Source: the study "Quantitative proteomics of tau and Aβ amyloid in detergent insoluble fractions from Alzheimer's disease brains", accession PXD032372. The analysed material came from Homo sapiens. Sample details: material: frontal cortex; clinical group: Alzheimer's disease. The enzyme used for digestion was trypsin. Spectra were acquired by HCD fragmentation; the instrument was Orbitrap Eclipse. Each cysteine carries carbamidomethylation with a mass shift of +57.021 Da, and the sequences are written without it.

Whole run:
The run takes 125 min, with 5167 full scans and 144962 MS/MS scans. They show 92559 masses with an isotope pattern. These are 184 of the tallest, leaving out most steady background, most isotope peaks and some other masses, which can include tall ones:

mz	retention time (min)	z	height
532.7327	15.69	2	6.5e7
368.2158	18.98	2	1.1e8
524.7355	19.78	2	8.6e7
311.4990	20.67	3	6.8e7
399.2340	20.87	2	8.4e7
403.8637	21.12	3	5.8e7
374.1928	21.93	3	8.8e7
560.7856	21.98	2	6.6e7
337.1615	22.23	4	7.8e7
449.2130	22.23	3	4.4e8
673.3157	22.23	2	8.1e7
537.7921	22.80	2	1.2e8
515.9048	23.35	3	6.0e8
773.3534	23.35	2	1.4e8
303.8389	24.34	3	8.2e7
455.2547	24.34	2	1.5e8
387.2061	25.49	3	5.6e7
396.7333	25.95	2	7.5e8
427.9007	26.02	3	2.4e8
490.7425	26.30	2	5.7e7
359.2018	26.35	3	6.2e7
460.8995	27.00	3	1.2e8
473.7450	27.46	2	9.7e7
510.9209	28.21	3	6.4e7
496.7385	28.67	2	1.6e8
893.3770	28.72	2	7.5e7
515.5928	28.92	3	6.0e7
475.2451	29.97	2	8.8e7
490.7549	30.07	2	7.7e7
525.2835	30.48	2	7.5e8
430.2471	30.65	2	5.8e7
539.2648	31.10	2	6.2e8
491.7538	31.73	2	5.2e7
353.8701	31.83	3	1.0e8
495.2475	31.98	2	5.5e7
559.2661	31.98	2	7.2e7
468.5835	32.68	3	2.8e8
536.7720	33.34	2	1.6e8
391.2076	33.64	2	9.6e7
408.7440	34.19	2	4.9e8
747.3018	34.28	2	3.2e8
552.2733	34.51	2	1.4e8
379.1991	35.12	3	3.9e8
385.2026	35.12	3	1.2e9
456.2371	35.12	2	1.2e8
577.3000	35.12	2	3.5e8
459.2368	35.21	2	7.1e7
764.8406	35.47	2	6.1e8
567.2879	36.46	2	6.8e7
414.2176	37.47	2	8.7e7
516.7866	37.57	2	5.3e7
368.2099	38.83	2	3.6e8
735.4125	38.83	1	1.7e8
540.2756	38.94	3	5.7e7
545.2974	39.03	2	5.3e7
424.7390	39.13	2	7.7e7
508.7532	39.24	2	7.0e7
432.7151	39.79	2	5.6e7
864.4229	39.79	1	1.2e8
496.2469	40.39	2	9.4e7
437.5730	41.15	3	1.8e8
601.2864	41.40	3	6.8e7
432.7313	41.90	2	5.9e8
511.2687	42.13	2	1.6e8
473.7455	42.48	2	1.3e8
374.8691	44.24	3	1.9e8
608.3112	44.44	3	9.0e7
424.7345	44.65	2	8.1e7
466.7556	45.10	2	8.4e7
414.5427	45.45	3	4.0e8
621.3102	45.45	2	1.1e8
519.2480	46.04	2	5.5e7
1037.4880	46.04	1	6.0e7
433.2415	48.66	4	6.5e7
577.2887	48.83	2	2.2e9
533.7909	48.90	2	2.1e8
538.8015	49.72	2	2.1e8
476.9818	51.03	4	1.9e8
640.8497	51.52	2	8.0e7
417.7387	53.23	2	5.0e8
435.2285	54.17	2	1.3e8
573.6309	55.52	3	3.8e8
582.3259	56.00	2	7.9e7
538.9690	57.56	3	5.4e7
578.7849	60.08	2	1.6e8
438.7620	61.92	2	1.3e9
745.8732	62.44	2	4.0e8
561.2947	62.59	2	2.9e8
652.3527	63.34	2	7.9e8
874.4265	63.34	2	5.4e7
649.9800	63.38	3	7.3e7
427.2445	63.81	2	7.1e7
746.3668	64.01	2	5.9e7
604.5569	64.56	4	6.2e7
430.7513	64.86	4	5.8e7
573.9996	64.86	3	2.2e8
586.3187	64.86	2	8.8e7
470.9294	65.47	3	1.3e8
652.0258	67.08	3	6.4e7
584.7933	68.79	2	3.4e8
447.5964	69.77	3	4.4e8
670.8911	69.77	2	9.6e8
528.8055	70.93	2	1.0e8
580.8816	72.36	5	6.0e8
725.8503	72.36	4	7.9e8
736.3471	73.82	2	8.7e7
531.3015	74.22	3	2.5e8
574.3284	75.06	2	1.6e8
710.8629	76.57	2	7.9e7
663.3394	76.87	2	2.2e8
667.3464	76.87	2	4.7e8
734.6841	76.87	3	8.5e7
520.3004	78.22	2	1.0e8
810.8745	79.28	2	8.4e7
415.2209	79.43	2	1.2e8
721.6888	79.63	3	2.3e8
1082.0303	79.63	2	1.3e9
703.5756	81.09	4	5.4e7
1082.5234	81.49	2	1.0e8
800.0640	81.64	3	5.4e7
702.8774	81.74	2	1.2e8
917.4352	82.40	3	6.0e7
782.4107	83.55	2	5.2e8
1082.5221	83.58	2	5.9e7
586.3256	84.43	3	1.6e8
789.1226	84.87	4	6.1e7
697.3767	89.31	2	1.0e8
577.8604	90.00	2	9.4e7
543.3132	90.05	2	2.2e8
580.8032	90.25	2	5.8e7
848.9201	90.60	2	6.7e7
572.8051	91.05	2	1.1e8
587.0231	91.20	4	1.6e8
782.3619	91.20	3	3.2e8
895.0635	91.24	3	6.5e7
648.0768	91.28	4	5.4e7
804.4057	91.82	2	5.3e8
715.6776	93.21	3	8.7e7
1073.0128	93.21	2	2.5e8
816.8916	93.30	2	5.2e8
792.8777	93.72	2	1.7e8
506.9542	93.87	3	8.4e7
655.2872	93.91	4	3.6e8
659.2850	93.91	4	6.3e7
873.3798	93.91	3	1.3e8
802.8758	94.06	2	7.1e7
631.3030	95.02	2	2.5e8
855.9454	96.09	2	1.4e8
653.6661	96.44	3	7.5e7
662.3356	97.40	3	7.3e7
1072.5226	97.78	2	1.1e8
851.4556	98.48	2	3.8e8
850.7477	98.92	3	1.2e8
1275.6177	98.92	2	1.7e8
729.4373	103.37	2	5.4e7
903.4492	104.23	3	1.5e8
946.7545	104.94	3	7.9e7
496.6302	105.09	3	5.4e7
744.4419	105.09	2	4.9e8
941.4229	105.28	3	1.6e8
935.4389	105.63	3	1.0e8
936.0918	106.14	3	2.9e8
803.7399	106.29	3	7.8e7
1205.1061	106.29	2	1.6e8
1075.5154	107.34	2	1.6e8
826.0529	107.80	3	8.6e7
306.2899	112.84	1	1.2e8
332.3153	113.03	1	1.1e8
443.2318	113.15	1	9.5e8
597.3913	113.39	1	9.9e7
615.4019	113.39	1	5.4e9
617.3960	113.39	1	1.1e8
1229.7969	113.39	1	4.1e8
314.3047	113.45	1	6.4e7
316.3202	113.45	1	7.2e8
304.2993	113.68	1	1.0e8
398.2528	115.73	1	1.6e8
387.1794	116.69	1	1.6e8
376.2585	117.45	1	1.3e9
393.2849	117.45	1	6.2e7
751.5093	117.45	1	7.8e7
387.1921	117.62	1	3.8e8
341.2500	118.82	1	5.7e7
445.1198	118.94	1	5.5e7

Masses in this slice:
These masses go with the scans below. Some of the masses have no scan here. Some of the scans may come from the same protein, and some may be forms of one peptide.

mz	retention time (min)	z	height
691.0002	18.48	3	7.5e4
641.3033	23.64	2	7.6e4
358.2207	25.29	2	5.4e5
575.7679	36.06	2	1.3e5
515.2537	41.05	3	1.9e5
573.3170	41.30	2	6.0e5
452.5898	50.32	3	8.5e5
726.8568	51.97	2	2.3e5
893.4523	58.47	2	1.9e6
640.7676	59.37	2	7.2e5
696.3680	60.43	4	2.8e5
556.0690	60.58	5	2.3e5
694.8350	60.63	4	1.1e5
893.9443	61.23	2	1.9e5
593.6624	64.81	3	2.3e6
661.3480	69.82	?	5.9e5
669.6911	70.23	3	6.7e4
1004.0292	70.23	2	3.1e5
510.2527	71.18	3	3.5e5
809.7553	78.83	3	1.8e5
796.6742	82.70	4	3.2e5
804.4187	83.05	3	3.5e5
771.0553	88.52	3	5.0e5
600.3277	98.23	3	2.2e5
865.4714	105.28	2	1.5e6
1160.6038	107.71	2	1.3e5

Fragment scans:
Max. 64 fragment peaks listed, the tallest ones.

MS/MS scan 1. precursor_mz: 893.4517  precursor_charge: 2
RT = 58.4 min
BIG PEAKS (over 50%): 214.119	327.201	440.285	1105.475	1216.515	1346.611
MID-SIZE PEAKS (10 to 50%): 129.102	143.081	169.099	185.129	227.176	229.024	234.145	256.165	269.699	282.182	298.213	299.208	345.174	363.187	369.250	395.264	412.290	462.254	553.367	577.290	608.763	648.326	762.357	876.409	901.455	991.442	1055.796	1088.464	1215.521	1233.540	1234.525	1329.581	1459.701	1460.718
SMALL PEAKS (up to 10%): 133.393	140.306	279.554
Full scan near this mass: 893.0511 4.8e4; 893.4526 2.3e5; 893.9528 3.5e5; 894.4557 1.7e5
Sequences that fit:
1) AAALLLQNDNNADVESK (prob. 0.99)
Identified fragments: y1-H2O (129.102); b2 (143.081); AL internal (185.129); b3 (214.119); LL internal (227.176); y2 (234.145); AAL internal (256.165); ALL internal (298.213); a4 (299.208); b4 (327.201); y3-H2O (345.174); y3 (363.187); AALL internal (369.250); a5 (412.290); b5 (440.285); y4 (462.254); b6 (553.367); y5 (577.290); y11-NH3++ (608.763); y6 (648.326); y7 (762.357); y8 (876.409); y9 (991.442); y10-NH3 (1088.464); y10 (1105.475); y11-H2O (1215.521); y11-NH3 (1216.515); y11 (1233.540); y12-NH3 (1329.581); y12 (1346.611); y13 (1459.701)

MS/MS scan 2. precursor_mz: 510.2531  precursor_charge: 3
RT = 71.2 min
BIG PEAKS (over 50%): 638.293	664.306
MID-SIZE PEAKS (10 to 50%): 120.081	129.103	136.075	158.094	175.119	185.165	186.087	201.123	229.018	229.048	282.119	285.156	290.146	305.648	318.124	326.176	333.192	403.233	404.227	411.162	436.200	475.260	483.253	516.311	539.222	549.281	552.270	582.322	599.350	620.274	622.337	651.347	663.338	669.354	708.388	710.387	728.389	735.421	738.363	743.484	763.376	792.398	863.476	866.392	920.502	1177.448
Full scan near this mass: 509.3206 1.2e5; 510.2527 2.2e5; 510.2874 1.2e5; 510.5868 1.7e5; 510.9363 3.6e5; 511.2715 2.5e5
Sequences that fit:
1) SGHEQVVEM(+15.99)LLDR (prob. 0.99)
Identified fragments: y1-NH3 (158.094); y1 (175.119); b3 (282.119); y2 (290.146); y3 (403.233); b4 (411.162); y4 (516.311); b5 (539.222); y5-CH4SO (599.350); b6-H2O (620.274); b6 (638.293); y5 (663.338); y6 (792.398); b8 (866.392)
Likely also present: VPTANVSVVDLTCR (3+, m/z 510.94): y3 (436.200); y4 (549.281); b6 (582.322); y5 (664.306); b7 (669.354); y6 (763.376)

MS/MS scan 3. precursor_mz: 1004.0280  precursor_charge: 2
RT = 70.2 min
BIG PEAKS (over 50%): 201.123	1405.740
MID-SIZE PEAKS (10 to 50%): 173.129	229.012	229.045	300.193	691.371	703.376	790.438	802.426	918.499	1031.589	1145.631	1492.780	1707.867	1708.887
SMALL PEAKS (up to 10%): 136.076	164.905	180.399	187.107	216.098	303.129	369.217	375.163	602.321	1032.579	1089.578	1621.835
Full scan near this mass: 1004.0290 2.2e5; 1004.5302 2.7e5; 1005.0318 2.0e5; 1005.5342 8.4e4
Sequences that fit:
1) TVVSQSPYNIQVSSGTLAR (prob. 0.99)
Identified fragments: Y immonium (136.076); a2 (173.129); VS internal (187.107); b2 (201.123); SQ internal (216.098); b3 (300.193); SQS internal (303.129); b4-H2O (369.217); b6 (602.321); y7 (691.371); y13++ (703.376); y8 (790.438); y9 (918.499); y10 (1031.589); b10 (1089.578); y11 (1145.631); y13 (1405.740); y14 (1492.780); y16 (1707.867)

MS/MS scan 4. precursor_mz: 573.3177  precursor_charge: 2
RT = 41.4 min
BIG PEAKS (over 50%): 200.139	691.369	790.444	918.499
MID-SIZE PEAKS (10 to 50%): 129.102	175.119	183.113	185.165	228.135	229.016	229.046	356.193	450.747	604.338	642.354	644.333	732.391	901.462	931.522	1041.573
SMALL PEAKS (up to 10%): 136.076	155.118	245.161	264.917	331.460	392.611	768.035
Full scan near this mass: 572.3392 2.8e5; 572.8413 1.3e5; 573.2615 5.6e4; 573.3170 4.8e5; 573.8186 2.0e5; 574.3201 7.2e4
Against scan 3, the neutral mass is about 861.42 Da lighter. The peaks in common include that scan's y7, y8 and y9.
Sequences that fit:
1) NIQVSSGTLAR (prob. 0.99)
Identified fragments: y1 (175.119); a2 (200.139); b2 (228.135); b3 (356.193); y9-H2O++ (450.747); y6 (604.338); y7 (691.369); y8 (790.444); y9-NH3 (901.462); y9 (918.499)

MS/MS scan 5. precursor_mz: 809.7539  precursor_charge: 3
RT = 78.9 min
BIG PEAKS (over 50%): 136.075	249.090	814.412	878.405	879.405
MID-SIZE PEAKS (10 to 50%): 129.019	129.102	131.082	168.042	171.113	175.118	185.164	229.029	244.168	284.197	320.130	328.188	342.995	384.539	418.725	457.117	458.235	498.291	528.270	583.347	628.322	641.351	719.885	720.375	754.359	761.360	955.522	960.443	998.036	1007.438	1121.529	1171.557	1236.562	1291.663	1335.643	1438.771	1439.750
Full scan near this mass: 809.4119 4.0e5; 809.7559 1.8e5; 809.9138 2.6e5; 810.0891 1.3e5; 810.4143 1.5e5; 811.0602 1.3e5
Sequences that fit:
1) M(+15.99)TAILQTDVPEEKPFQPELPK (prob. 0.90)
Identified fragments: y1-H2O (129.102); y2 (244.168); b2 (249.090); b3 (320.130); y5 (583.347); y12++ (719.885); y8 (955.522); y17++ (998.036); y12 (1438.771)

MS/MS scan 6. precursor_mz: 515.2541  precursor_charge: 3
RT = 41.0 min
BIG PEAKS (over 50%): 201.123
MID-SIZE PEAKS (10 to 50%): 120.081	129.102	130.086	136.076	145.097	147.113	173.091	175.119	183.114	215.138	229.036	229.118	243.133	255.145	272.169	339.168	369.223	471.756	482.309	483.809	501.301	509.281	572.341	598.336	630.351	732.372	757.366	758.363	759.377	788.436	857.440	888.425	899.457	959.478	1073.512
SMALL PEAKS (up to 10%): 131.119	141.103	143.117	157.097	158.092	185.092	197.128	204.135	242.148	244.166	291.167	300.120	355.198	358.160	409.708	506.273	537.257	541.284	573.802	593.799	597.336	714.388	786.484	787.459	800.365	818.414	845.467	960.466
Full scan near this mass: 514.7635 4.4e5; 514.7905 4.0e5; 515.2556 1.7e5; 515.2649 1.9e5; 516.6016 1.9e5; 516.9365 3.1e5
Sequences that fit:
1) DLEINAEEEPEKK (prob. 0.99)
Identified fragments: y1-H2O (129.102); y1-NH3 (130.086); y1 (147.113); a2 (201.123); b2 (229.118); y4-H2O++ (242.148); PEK internal (355.198); b3 (358.160); y4 (501.301); y9++ (537.257); y10++ (593.799); y5 (630.351); y6 (759.377); y7 (888.425); y8 (959.478); y9 (1073.512)
Likely also present: TAVCDIPPR (2+, m/z 514.76): b2 (173.091); y1 (175.119); y2 (272.169); y3 (369.223); y4 (482.309); y5 (597.336); y6 (757.366)

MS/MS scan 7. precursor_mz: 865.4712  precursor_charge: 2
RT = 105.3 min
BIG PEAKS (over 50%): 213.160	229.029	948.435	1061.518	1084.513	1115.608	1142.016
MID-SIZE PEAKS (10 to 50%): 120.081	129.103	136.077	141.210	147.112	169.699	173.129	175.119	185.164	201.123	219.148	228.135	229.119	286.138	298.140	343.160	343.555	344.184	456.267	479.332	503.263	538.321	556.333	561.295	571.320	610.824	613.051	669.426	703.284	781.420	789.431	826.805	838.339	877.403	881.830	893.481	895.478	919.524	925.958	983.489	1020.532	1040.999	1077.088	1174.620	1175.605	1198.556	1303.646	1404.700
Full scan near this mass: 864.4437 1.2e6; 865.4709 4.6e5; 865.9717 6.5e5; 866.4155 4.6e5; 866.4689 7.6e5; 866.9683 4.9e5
Sequences that fit:
1) VLLTELLASNDEWVK (prob. 0.99)
Identified fragments: y1-H2O (129.103); y1 (147.112); a2 (185.164); b2 (213.160); b5-H2O (538.321); b5 (556.333); y4 (561.295); b6 (669.426); y7 (877.403); y8 (948.435); y9 (1061.518); y10 (1174.620); y11 (1303.646); y12 (1404.700)

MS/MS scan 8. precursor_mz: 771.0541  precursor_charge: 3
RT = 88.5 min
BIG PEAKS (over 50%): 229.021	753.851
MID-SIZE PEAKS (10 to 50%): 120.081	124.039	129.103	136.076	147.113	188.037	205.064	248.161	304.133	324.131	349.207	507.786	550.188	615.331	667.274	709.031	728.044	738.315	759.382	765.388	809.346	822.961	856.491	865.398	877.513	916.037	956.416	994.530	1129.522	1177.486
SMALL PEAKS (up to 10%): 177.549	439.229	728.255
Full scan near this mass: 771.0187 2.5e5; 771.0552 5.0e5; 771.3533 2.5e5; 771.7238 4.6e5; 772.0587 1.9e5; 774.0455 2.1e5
Sequences that fit:
1) EGHEDVAAFLLDHGASLSITTK (prob. 0.90)
Identified fragments: F immonium (120.081); y1-H2O (129.103); y1 (147.113); y2 (248.161); b3 (324.131); y3 (349.207); y10++ (507.786); b5-H2O (550.188); b6 (667.274); y21+++ (728.044); b7 (738.315); p-NH3+++ (765.388); b8 (809.346); y16++ (822.961); y9 (877.513); b9 (956.416); y19++ (994.530)

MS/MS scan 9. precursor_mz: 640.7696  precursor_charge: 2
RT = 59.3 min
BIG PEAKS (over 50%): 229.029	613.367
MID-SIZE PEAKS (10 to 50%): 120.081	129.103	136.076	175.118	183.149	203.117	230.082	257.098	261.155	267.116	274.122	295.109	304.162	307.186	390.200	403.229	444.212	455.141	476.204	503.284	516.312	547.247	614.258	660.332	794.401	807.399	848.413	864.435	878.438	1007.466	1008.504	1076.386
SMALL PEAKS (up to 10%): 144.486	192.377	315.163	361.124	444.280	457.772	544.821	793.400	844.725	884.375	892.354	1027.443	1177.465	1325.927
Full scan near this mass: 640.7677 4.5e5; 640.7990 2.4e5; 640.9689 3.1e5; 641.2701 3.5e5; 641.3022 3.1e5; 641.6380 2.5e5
Sequences that fit: no reliable match

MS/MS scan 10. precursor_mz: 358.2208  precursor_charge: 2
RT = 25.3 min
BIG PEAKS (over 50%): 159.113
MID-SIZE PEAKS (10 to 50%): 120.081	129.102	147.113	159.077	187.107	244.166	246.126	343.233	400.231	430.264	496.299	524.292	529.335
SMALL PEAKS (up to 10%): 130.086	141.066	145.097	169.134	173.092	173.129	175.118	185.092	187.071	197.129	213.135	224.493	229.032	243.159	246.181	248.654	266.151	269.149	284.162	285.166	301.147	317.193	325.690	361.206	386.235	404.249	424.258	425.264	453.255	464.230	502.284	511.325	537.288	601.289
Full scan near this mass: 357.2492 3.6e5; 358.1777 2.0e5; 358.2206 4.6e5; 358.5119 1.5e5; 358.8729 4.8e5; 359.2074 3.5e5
Sequences that fit:
1) SVVSPVK (prob. 0.98)
Identified fragments: y1-H2O (129.102); y1-NH3 (130.086); y1 (147.113); a2 (159.113); PV-CO internal (169.134); SP internal (185.092); b2 (187.107); PV internal (197.129); y2 (246.181); VSP-H2O internal (266.151); VSP internal (284.162); y3 (343.233); y4 (430.264); y5-H2O (511.325); y5 (529.335)

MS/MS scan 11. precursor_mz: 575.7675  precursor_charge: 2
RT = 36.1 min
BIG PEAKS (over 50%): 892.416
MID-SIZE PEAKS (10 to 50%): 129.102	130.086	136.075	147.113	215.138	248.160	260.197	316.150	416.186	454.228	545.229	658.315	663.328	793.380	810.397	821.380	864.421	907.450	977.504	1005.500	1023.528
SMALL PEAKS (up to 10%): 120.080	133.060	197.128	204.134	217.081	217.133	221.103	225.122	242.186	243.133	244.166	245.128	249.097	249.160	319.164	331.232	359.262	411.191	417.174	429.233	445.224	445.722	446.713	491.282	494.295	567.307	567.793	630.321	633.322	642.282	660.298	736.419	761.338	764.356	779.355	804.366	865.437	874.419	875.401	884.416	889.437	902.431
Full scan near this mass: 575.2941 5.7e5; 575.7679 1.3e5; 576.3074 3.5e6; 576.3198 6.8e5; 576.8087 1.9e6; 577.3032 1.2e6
Sequences that fit:
1) (-17.03)-QHGPDGQGFPK (prob. 0.90)
Identified fragments: F immonium (120.080); y1-H2O (129.102); y1-NH3 (130.086); y1 (147.113); a2 (221.103); y2 (244.166); b2 (249.097); y9-H2O (884.416); y9 (902.431)
Likely also present: RGSDELYAIK (2+, m/z 576.31): y2 (260.197); y3 (331.232); b4 (416.186); y4 (494.295); b5 (545.229); b6 (658.315); y6 (736.419); b7 (821.380); b8 (892.416); b9 (1005.500)

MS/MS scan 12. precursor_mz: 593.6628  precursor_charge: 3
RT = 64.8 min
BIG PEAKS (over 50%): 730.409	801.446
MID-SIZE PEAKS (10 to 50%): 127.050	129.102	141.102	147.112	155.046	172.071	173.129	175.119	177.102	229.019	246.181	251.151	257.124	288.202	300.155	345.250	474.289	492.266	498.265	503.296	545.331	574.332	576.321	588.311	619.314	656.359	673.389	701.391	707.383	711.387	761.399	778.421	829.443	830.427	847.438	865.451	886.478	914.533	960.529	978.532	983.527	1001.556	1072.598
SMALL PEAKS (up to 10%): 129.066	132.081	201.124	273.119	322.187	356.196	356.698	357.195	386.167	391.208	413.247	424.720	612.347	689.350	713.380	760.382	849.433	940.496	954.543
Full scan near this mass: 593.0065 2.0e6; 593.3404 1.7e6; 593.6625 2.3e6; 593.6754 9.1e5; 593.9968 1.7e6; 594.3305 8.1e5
Sequences that fit:
1) GNTALHIASLAGQAEVVK (prob. 0.99)
Identified fragments: AG internal (129.066); y1-H2O (129.102); y1 (147.112); b2-NH3 (155.046); b2 (172.071); y3++ (173.129); SL internal (201.124); y2 (246.181); LH internal (251.151); AGQ internal (257.124); b3 (273.119); AEV internal (300.155); ALH internal (322.187); y3 (345.250); y7-H2O++ (356.698); y7-NH3++ (357.195); GQAE internal (386.167); b9-NH3++ (424.720); y4 (474.289); y5 (545.331); y6-NH3 (656.359); y6 (673.389); b7 (707.383); y7-NH3 (713.380); y7 (730.409); b8-NH3 (761.399); b8 (778.421); y8 (801.446); b9-H2O (847.438); b9 (865.451); y9 (914.533); b10-H2O (960.529); b10 (978.532); y10 (1001.556); y11 (1072.598)

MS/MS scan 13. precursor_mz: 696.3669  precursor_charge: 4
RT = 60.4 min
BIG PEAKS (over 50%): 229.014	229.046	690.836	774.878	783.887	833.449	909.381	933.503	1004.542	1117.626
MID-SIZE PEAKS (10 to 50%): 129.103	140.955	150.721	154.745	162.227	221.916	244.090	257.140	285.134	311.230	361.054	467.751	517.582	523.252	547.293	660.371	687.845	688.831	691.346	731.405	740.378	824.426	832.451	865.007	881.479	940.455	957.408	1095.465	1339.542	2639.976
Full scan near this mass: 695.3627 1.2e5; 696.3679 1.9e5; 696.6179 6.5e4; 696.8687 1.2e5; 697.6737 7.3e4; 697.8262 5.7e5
Sequences that fit:
1) HFNTGPKPNSTAAGVSVIATTALDKER (prob. 0.90)
Identified fragments: a2 (257.140); b2 (285.134); y4 (547.293); y5 (660.371); b14++ (690.836); y6 (731.405); b15++ (740.378); b16-H2O++ (774.878); b16++ (783.887); b17-H2O++ (824.426); y7 (832.451); y25+++ (833.449); y8 (933.503); y9 (1004.542); y10 (1117.626)

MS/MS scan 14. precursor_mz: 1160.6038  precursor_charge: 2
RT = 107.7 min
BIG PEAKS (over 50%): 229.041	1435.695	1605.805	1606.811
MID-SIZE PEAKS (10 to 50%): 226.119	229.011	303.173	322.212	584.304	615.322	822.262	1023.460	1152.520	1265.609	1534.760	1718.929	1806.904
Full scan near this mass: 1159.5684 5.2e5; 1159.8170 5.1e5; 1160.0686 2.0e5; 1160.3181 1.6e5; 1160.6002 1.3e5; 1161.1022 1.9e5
Sequences that fit:
1) SSGVALSIAVGLLECTFPNTGAR (prob. 0.90)
Identified fragments: y3 (303.173); b7-H2O (584.304); y6 (615.322); y9 (1023.460); y10 (1152.520); y11 (1265.609); y13 (1435.695); y14 (1534.760); y15 (1605.805); y15 13C (1606.811)

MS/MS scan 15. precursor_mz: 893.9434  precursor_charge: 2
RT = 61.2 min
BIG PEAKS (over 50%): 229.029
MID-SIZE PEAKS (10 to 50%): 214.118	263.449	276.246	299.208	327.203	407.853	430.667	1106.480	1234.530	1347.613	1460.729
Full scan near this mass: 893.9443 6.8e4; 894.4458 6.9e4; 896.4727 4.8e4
Sequences that fit:
1) AAALLLQNDN(+0.98)NADVESK (prob. 0.30)
2) AAALLLQN(+0.98)DNNADVESK (prob. 0.30)
3) AAALLLQNDNN(+0.98)ADVESK (prob. 0.25)
Localization is not certain.
Identified fragments, taking the likeliest candidate: b3 (214.118); a4 (299.208); b4 (327.203); y10 (1106.480); y11 (1234.530); y12 (1347.613)

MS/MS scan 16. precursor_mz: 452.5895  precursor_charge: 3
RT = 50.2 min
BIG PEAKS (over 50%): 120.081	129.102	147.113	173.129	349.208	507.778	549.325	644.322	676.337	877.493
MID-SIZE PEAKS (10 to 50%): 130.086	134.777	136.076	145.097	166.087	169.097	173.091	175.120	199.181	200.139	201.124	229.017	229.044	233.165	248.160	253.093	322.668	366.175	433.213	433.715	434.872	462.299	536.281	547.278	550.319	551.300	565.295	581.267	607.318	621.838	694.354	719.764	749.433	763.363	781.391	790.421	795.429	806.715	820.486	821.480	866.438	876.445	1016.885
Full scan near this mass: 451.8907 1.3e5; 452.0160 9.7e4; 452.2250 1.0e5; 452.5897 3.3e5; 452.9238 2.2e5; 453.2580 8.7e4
Compared with scan 8, the neutral mass is about 955.39 Da lighter. Shared peaks include that scan's y1, y2, y3, y9 and y10++.
Sequences that fit:
1) LLDHGASLSITTK (prob. 0.99)
Identified fragments: y1-H2O (129.102); y1-NH3 (130.086); y1 (147.113); SL-CO internal (173.129); a2 (199.181); SL internal (201.124); y2 (248.160); DH internal (253.093); y3 (349.208); LDH internal (366.175); y4 (462.299); y10++ (507.778); b5 (536.281); y5 (549.325); y11++ (565.295); b6 (607.318); y12++ (621.838); b7-H2O (676.337); b7 (694.354); y7 (749.433); y8 (820.486); b9-H2O (876.445); y9 (877.493)

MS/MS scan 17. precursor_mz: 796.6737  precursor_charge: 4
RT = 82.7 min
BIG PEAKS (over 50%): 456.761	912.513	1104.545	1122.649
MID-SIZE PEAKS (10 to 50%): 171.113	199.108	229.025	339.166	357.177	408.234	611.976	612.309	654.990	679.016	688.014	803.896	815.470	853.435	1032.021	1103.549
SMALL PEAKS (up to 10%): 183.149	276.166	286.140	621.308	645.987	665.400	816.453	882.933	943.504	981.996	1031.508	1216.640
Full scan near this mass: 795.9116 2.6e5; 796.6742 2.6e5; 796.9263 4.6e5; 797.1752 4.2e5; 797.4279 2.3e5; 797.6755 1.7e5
Sequences that fit:
1) TPSAPQSAESTGPKPLFHEVPIPPVITETR (prob. 0.90)
Identified fragments: a2 (171.113); b2 (199.108); y2 (276.166); b3 (286.140); b4-H2O (339.166); b4 (357.177); y7++ (408.234); y8++ (456.761); b18+++ (611.976); b18+++ 13C (612.309); b19+++ (654.990); b20+++ (688.014); y7 (815.470); y8 (912.513); b20++ (1031.508); y10 (1122.649)

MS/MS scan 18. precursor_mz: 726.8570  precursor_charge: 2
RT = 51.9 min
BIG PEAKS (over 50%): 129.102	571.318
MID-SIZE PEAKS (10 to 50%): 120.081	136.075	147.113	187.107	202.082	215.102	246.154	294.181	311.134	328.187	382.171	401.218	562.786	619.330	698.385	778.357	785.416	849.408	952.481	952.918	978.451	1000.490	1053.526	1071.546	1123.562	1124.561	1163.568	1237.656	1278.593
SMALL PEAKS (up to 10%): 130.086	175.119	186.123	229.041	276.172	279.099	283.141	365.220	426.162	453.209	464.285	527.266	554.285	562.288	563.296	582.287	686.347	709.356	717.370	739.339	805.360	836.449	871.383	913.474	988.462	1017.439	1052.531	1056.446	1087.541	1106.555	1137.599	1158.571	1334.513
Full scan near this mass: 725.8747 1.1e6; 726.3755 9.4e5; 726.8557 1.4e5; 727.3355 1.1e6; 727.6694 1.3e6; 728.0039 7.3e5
Sequences that fit:
1) (-17.03)-QQAAASQSPSLPER (prob. 0.99)
Identified fragments: y1 (175.119); a3 (283.141); b3 (311.134); b4 (382.171); y3 (401.218); b5 (453.209); y10-H2O++ (527.266); y11-H2O++ (562.786); y6 (698.385); y7 (785.416); y8 (913.474); y10-H2O (1053.526); y10 (1071.546); y11-H2O (1124.561); b13 (1278.593)
Likely also present: KFYDANYDGKEYDPVEAR (3+, m/z 727.34): y2 (246.154); b2 (276.172); y5 (571.318); y6 (686.347); b6 (739.339); y7 (849.408); y8 (978.451); y9 (1106.555); y10 (1163.568)

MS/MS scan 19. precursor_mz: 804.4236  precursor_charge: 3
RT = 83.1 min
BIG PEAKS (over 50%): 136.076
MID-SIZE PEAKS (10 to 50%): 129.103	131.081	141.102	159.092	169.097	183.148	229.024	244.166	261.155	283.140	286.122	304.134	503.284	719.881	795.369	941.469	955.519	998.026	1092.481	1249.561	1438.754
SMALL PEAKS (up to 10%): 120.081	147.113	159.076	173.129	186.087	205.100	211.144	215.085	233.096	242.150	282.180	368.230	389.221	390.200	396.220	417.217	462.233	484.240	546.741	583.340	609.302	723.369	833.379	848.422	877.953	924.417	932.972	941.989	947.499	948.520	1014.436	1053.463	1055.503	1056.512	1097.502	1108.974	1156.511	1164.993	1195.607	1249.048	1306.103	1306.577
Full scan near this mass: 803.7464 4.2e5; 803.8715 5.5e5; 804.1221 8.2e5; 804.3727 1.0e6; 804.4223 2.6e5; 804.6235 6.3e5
Against scan 5, the neutral mass is about 15.99 Da lighter. The peaks in common include scan 5's y2, y5, y8, y12, y12++ and y17++. Moved by the same mass: that scan's b2 to 233.096, b3 to 304.134.
Sequences that fit:
1) MTAILQTDVPEEKPFQPELPK (prob. 0.90)
Identified fragments: F immonium (120.081); y1-H2O (129.103); y1 (147.113); a2 (205.100); b2-H2O (215.085); b2 (233.096); y2 (244.166); b3-H2O (286.122); b3 (304.134); a4 (389.221); b4 (417.217); PEEK internal (484.240); y5 (583.340); y12++ (719.881); y16-NH3++ (932.972); y16++ (941.469); y8 (955.519); y17++ (998.026); y12 (1438.754)

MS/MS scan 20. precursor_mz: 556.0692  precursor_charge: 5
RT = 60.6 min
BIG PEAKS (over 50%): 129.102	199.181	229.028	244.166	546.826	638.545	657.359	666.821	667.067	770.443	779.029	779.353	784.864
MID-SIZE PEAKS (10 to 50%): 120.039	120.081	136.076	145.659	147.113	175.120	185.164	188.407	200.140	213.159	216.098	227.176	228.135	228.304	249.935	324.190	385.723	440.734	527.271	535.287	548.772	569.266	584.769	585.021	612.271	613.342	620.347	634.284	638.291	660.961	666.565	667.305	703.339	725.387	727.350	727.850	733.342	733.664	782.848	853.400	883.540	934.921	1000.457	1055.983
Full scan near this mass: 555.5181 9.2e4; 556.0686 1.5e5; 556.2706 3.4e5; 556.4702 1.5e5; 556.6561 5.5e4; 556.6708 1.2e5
Sequences that fit:
1) LLSQHSIEYHDDELSELRGESYR (prob. 0.99)
Identified fragments: Y immonium (136.076); y1 (175.120); a2 (199.181); b2 (227.176); y7++ (440.734); b9-H2O++ (527.271); y9++ (548.772); y14+++ (569.266); y12++ (727.350); y12++ 13C (727.850); y18+++ (733.342); y19+++ (779.029); y13++ (784.864); y14++ (853.400); y15++ (934.921); y17++ (1055.983)

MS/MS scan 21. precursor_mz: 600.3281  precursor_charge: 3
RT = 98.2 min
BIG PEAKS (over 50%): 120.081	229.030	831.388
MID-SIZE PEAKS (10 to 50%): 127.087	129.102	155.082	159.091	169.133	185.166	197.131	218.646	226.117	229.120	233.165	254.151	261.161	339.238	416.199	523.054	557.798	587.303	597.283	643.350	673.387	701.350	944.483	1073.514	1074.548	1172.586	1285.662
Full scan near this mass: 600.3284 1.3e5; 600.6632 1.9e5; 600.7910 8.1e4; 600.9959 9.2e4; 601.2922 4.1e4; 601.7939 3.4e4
Sequences that fit:
1) FLGPVIVEIPHFGSMR (prob. 0.90)
Identified fragments: F immonium (120.081); GP-CO internal (127.087); GP internal (155.082); VE internal (229.120); a2 (233.165); GPV internal (254.151); b2 (261.161); y7++ (416.199); y5 (597.283); y11++ (643.350); y7 (831.388); y8 (944.483); y9 (1073.514); y10 (1172.586); y11 (1285.662)

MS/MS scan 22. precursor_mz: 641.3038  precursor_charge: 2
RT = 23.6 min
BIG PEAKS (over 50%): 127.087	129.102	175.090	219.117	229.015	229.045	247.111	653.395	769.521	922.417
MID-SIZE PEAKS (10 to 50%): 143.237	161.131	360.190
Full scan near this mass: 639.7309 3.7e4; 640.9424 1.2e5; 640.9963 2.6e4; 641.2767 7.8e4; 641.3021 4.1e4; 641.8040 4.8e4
Sequences that fit:
1) M(+15.99)VLSQQTEDSK (prob. 0.60)
Identified fragments: y1-H2O (129.102); a2 (219.117); b2 (247.111); b3 (360.190); y8 (922.417)

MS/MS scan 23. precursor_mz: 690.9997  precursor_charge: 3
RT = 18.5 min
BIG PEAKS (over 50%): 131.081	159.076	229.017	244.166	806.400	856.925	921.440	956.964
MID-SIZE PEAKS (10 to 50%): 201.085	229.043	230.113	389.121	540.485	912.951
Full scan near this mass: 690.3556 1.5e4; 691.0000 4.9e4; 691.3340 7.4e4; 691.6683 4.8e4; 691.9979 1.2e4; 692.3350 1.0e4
Sequences that fit:
1) SAAETSAQHAEKDNQMKPK (prob. 0.90)
Identified fragments: a2 (131.081); b2 (159.076); AE internal (201.085); b3 (230.113); y2 (244.166); y14++ (806.400); y15++ (856.925); y16++ (921.440); y17++ (956.964)

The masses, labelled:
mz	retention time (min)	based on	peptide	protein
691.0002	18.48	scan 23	SAAETSAQHAEKDNQMKPK	ANK3
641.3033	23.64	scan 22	M(+15.99)VLSQQTEDSK (uncertain)	ANK3, if the peptide is right
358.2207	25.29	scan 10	SVVSPVK	ANK3
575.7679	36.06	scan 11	(-17.03)-QHGPDGQGFPK	ANK3
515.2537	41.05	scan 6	DLEINAEEEPEKK	ANK3
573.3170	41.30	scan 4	NIQVSSGTLAR	ANK3
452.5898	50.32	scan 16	LLDHGASLSITTK	ANK3
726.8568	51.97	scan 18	(-17.03)-QQAAASQSPSLPER	ANK3
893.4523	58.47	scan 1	AAALLLQNDNNADVESK	ANK3
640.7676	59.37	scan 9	unassigned	-
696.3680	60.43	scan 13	HFNTGPKPNSTAAGVSVIATTALDKER	DCLK1
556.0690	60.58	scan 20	LLSQHSIEYHDDELSELRGESYR	ANK3
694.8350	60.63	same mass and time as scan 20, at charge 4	LLSQHSIEYHDDELSELRGESYR	ANK3
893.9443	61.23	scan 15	AAALLLQNDN(+0.98)NADVESK (site uncertain)	ANK3
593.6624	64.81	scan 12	GNTALHIASLAGQAEVVK	ANK3 (or a close relative)
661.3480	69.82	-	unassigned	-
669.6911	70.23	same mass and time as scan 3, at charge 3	TVVSQSPYNIQVSSGTLAR	ANK3
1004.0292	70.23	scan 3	TVVSQSPYNIQVSSGTLAR	ANK3
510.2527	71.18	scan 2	SGHEQVVEM(+15.99)LLDR	ANK3
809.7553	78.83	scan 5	M(+15.99)TAILQTDVPEEKPFQPELPK	ANK3
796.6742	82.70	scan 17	TPSAPQSAESTGPKPLFHEVPIPPVITETR	ANK3
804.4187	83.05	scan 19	MTAILQTDVPEEKPFQPELPK	ANK3
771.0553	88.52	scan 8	EGHEDVAAFLLDHGASLSITTK	ANK3
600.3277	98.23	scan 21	FLGPVIVEIPHFGSMR	ANK3
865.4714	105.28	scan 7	VLLTELLASNDEWVK	ANK3
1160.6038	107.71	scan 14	SSGVALSIAVGLLECTFPNTGAR	SEC23A

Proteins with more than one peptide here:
- Scans 1, 2, 3, 4, 5, 6, 7, 8, 10, 11, 12, 15, 16, 17, 18, 19, 20, 21 and 23: 17 peptides of Ankyrin-3 (ANK3, Q12955). These scans cover residues 13-25, 107-124, 217-233, 311-323, 542-563, 1056-1071, 1583-1601, 1677-1683, 1915-1935, 2002-2015, 2137-2166, 2307-2325, 2440-2462, 2634-2648 and 2651-2661 of its 4377 residues. 1 of the peptides could also come from a close relative. Scan 22 may belong here too.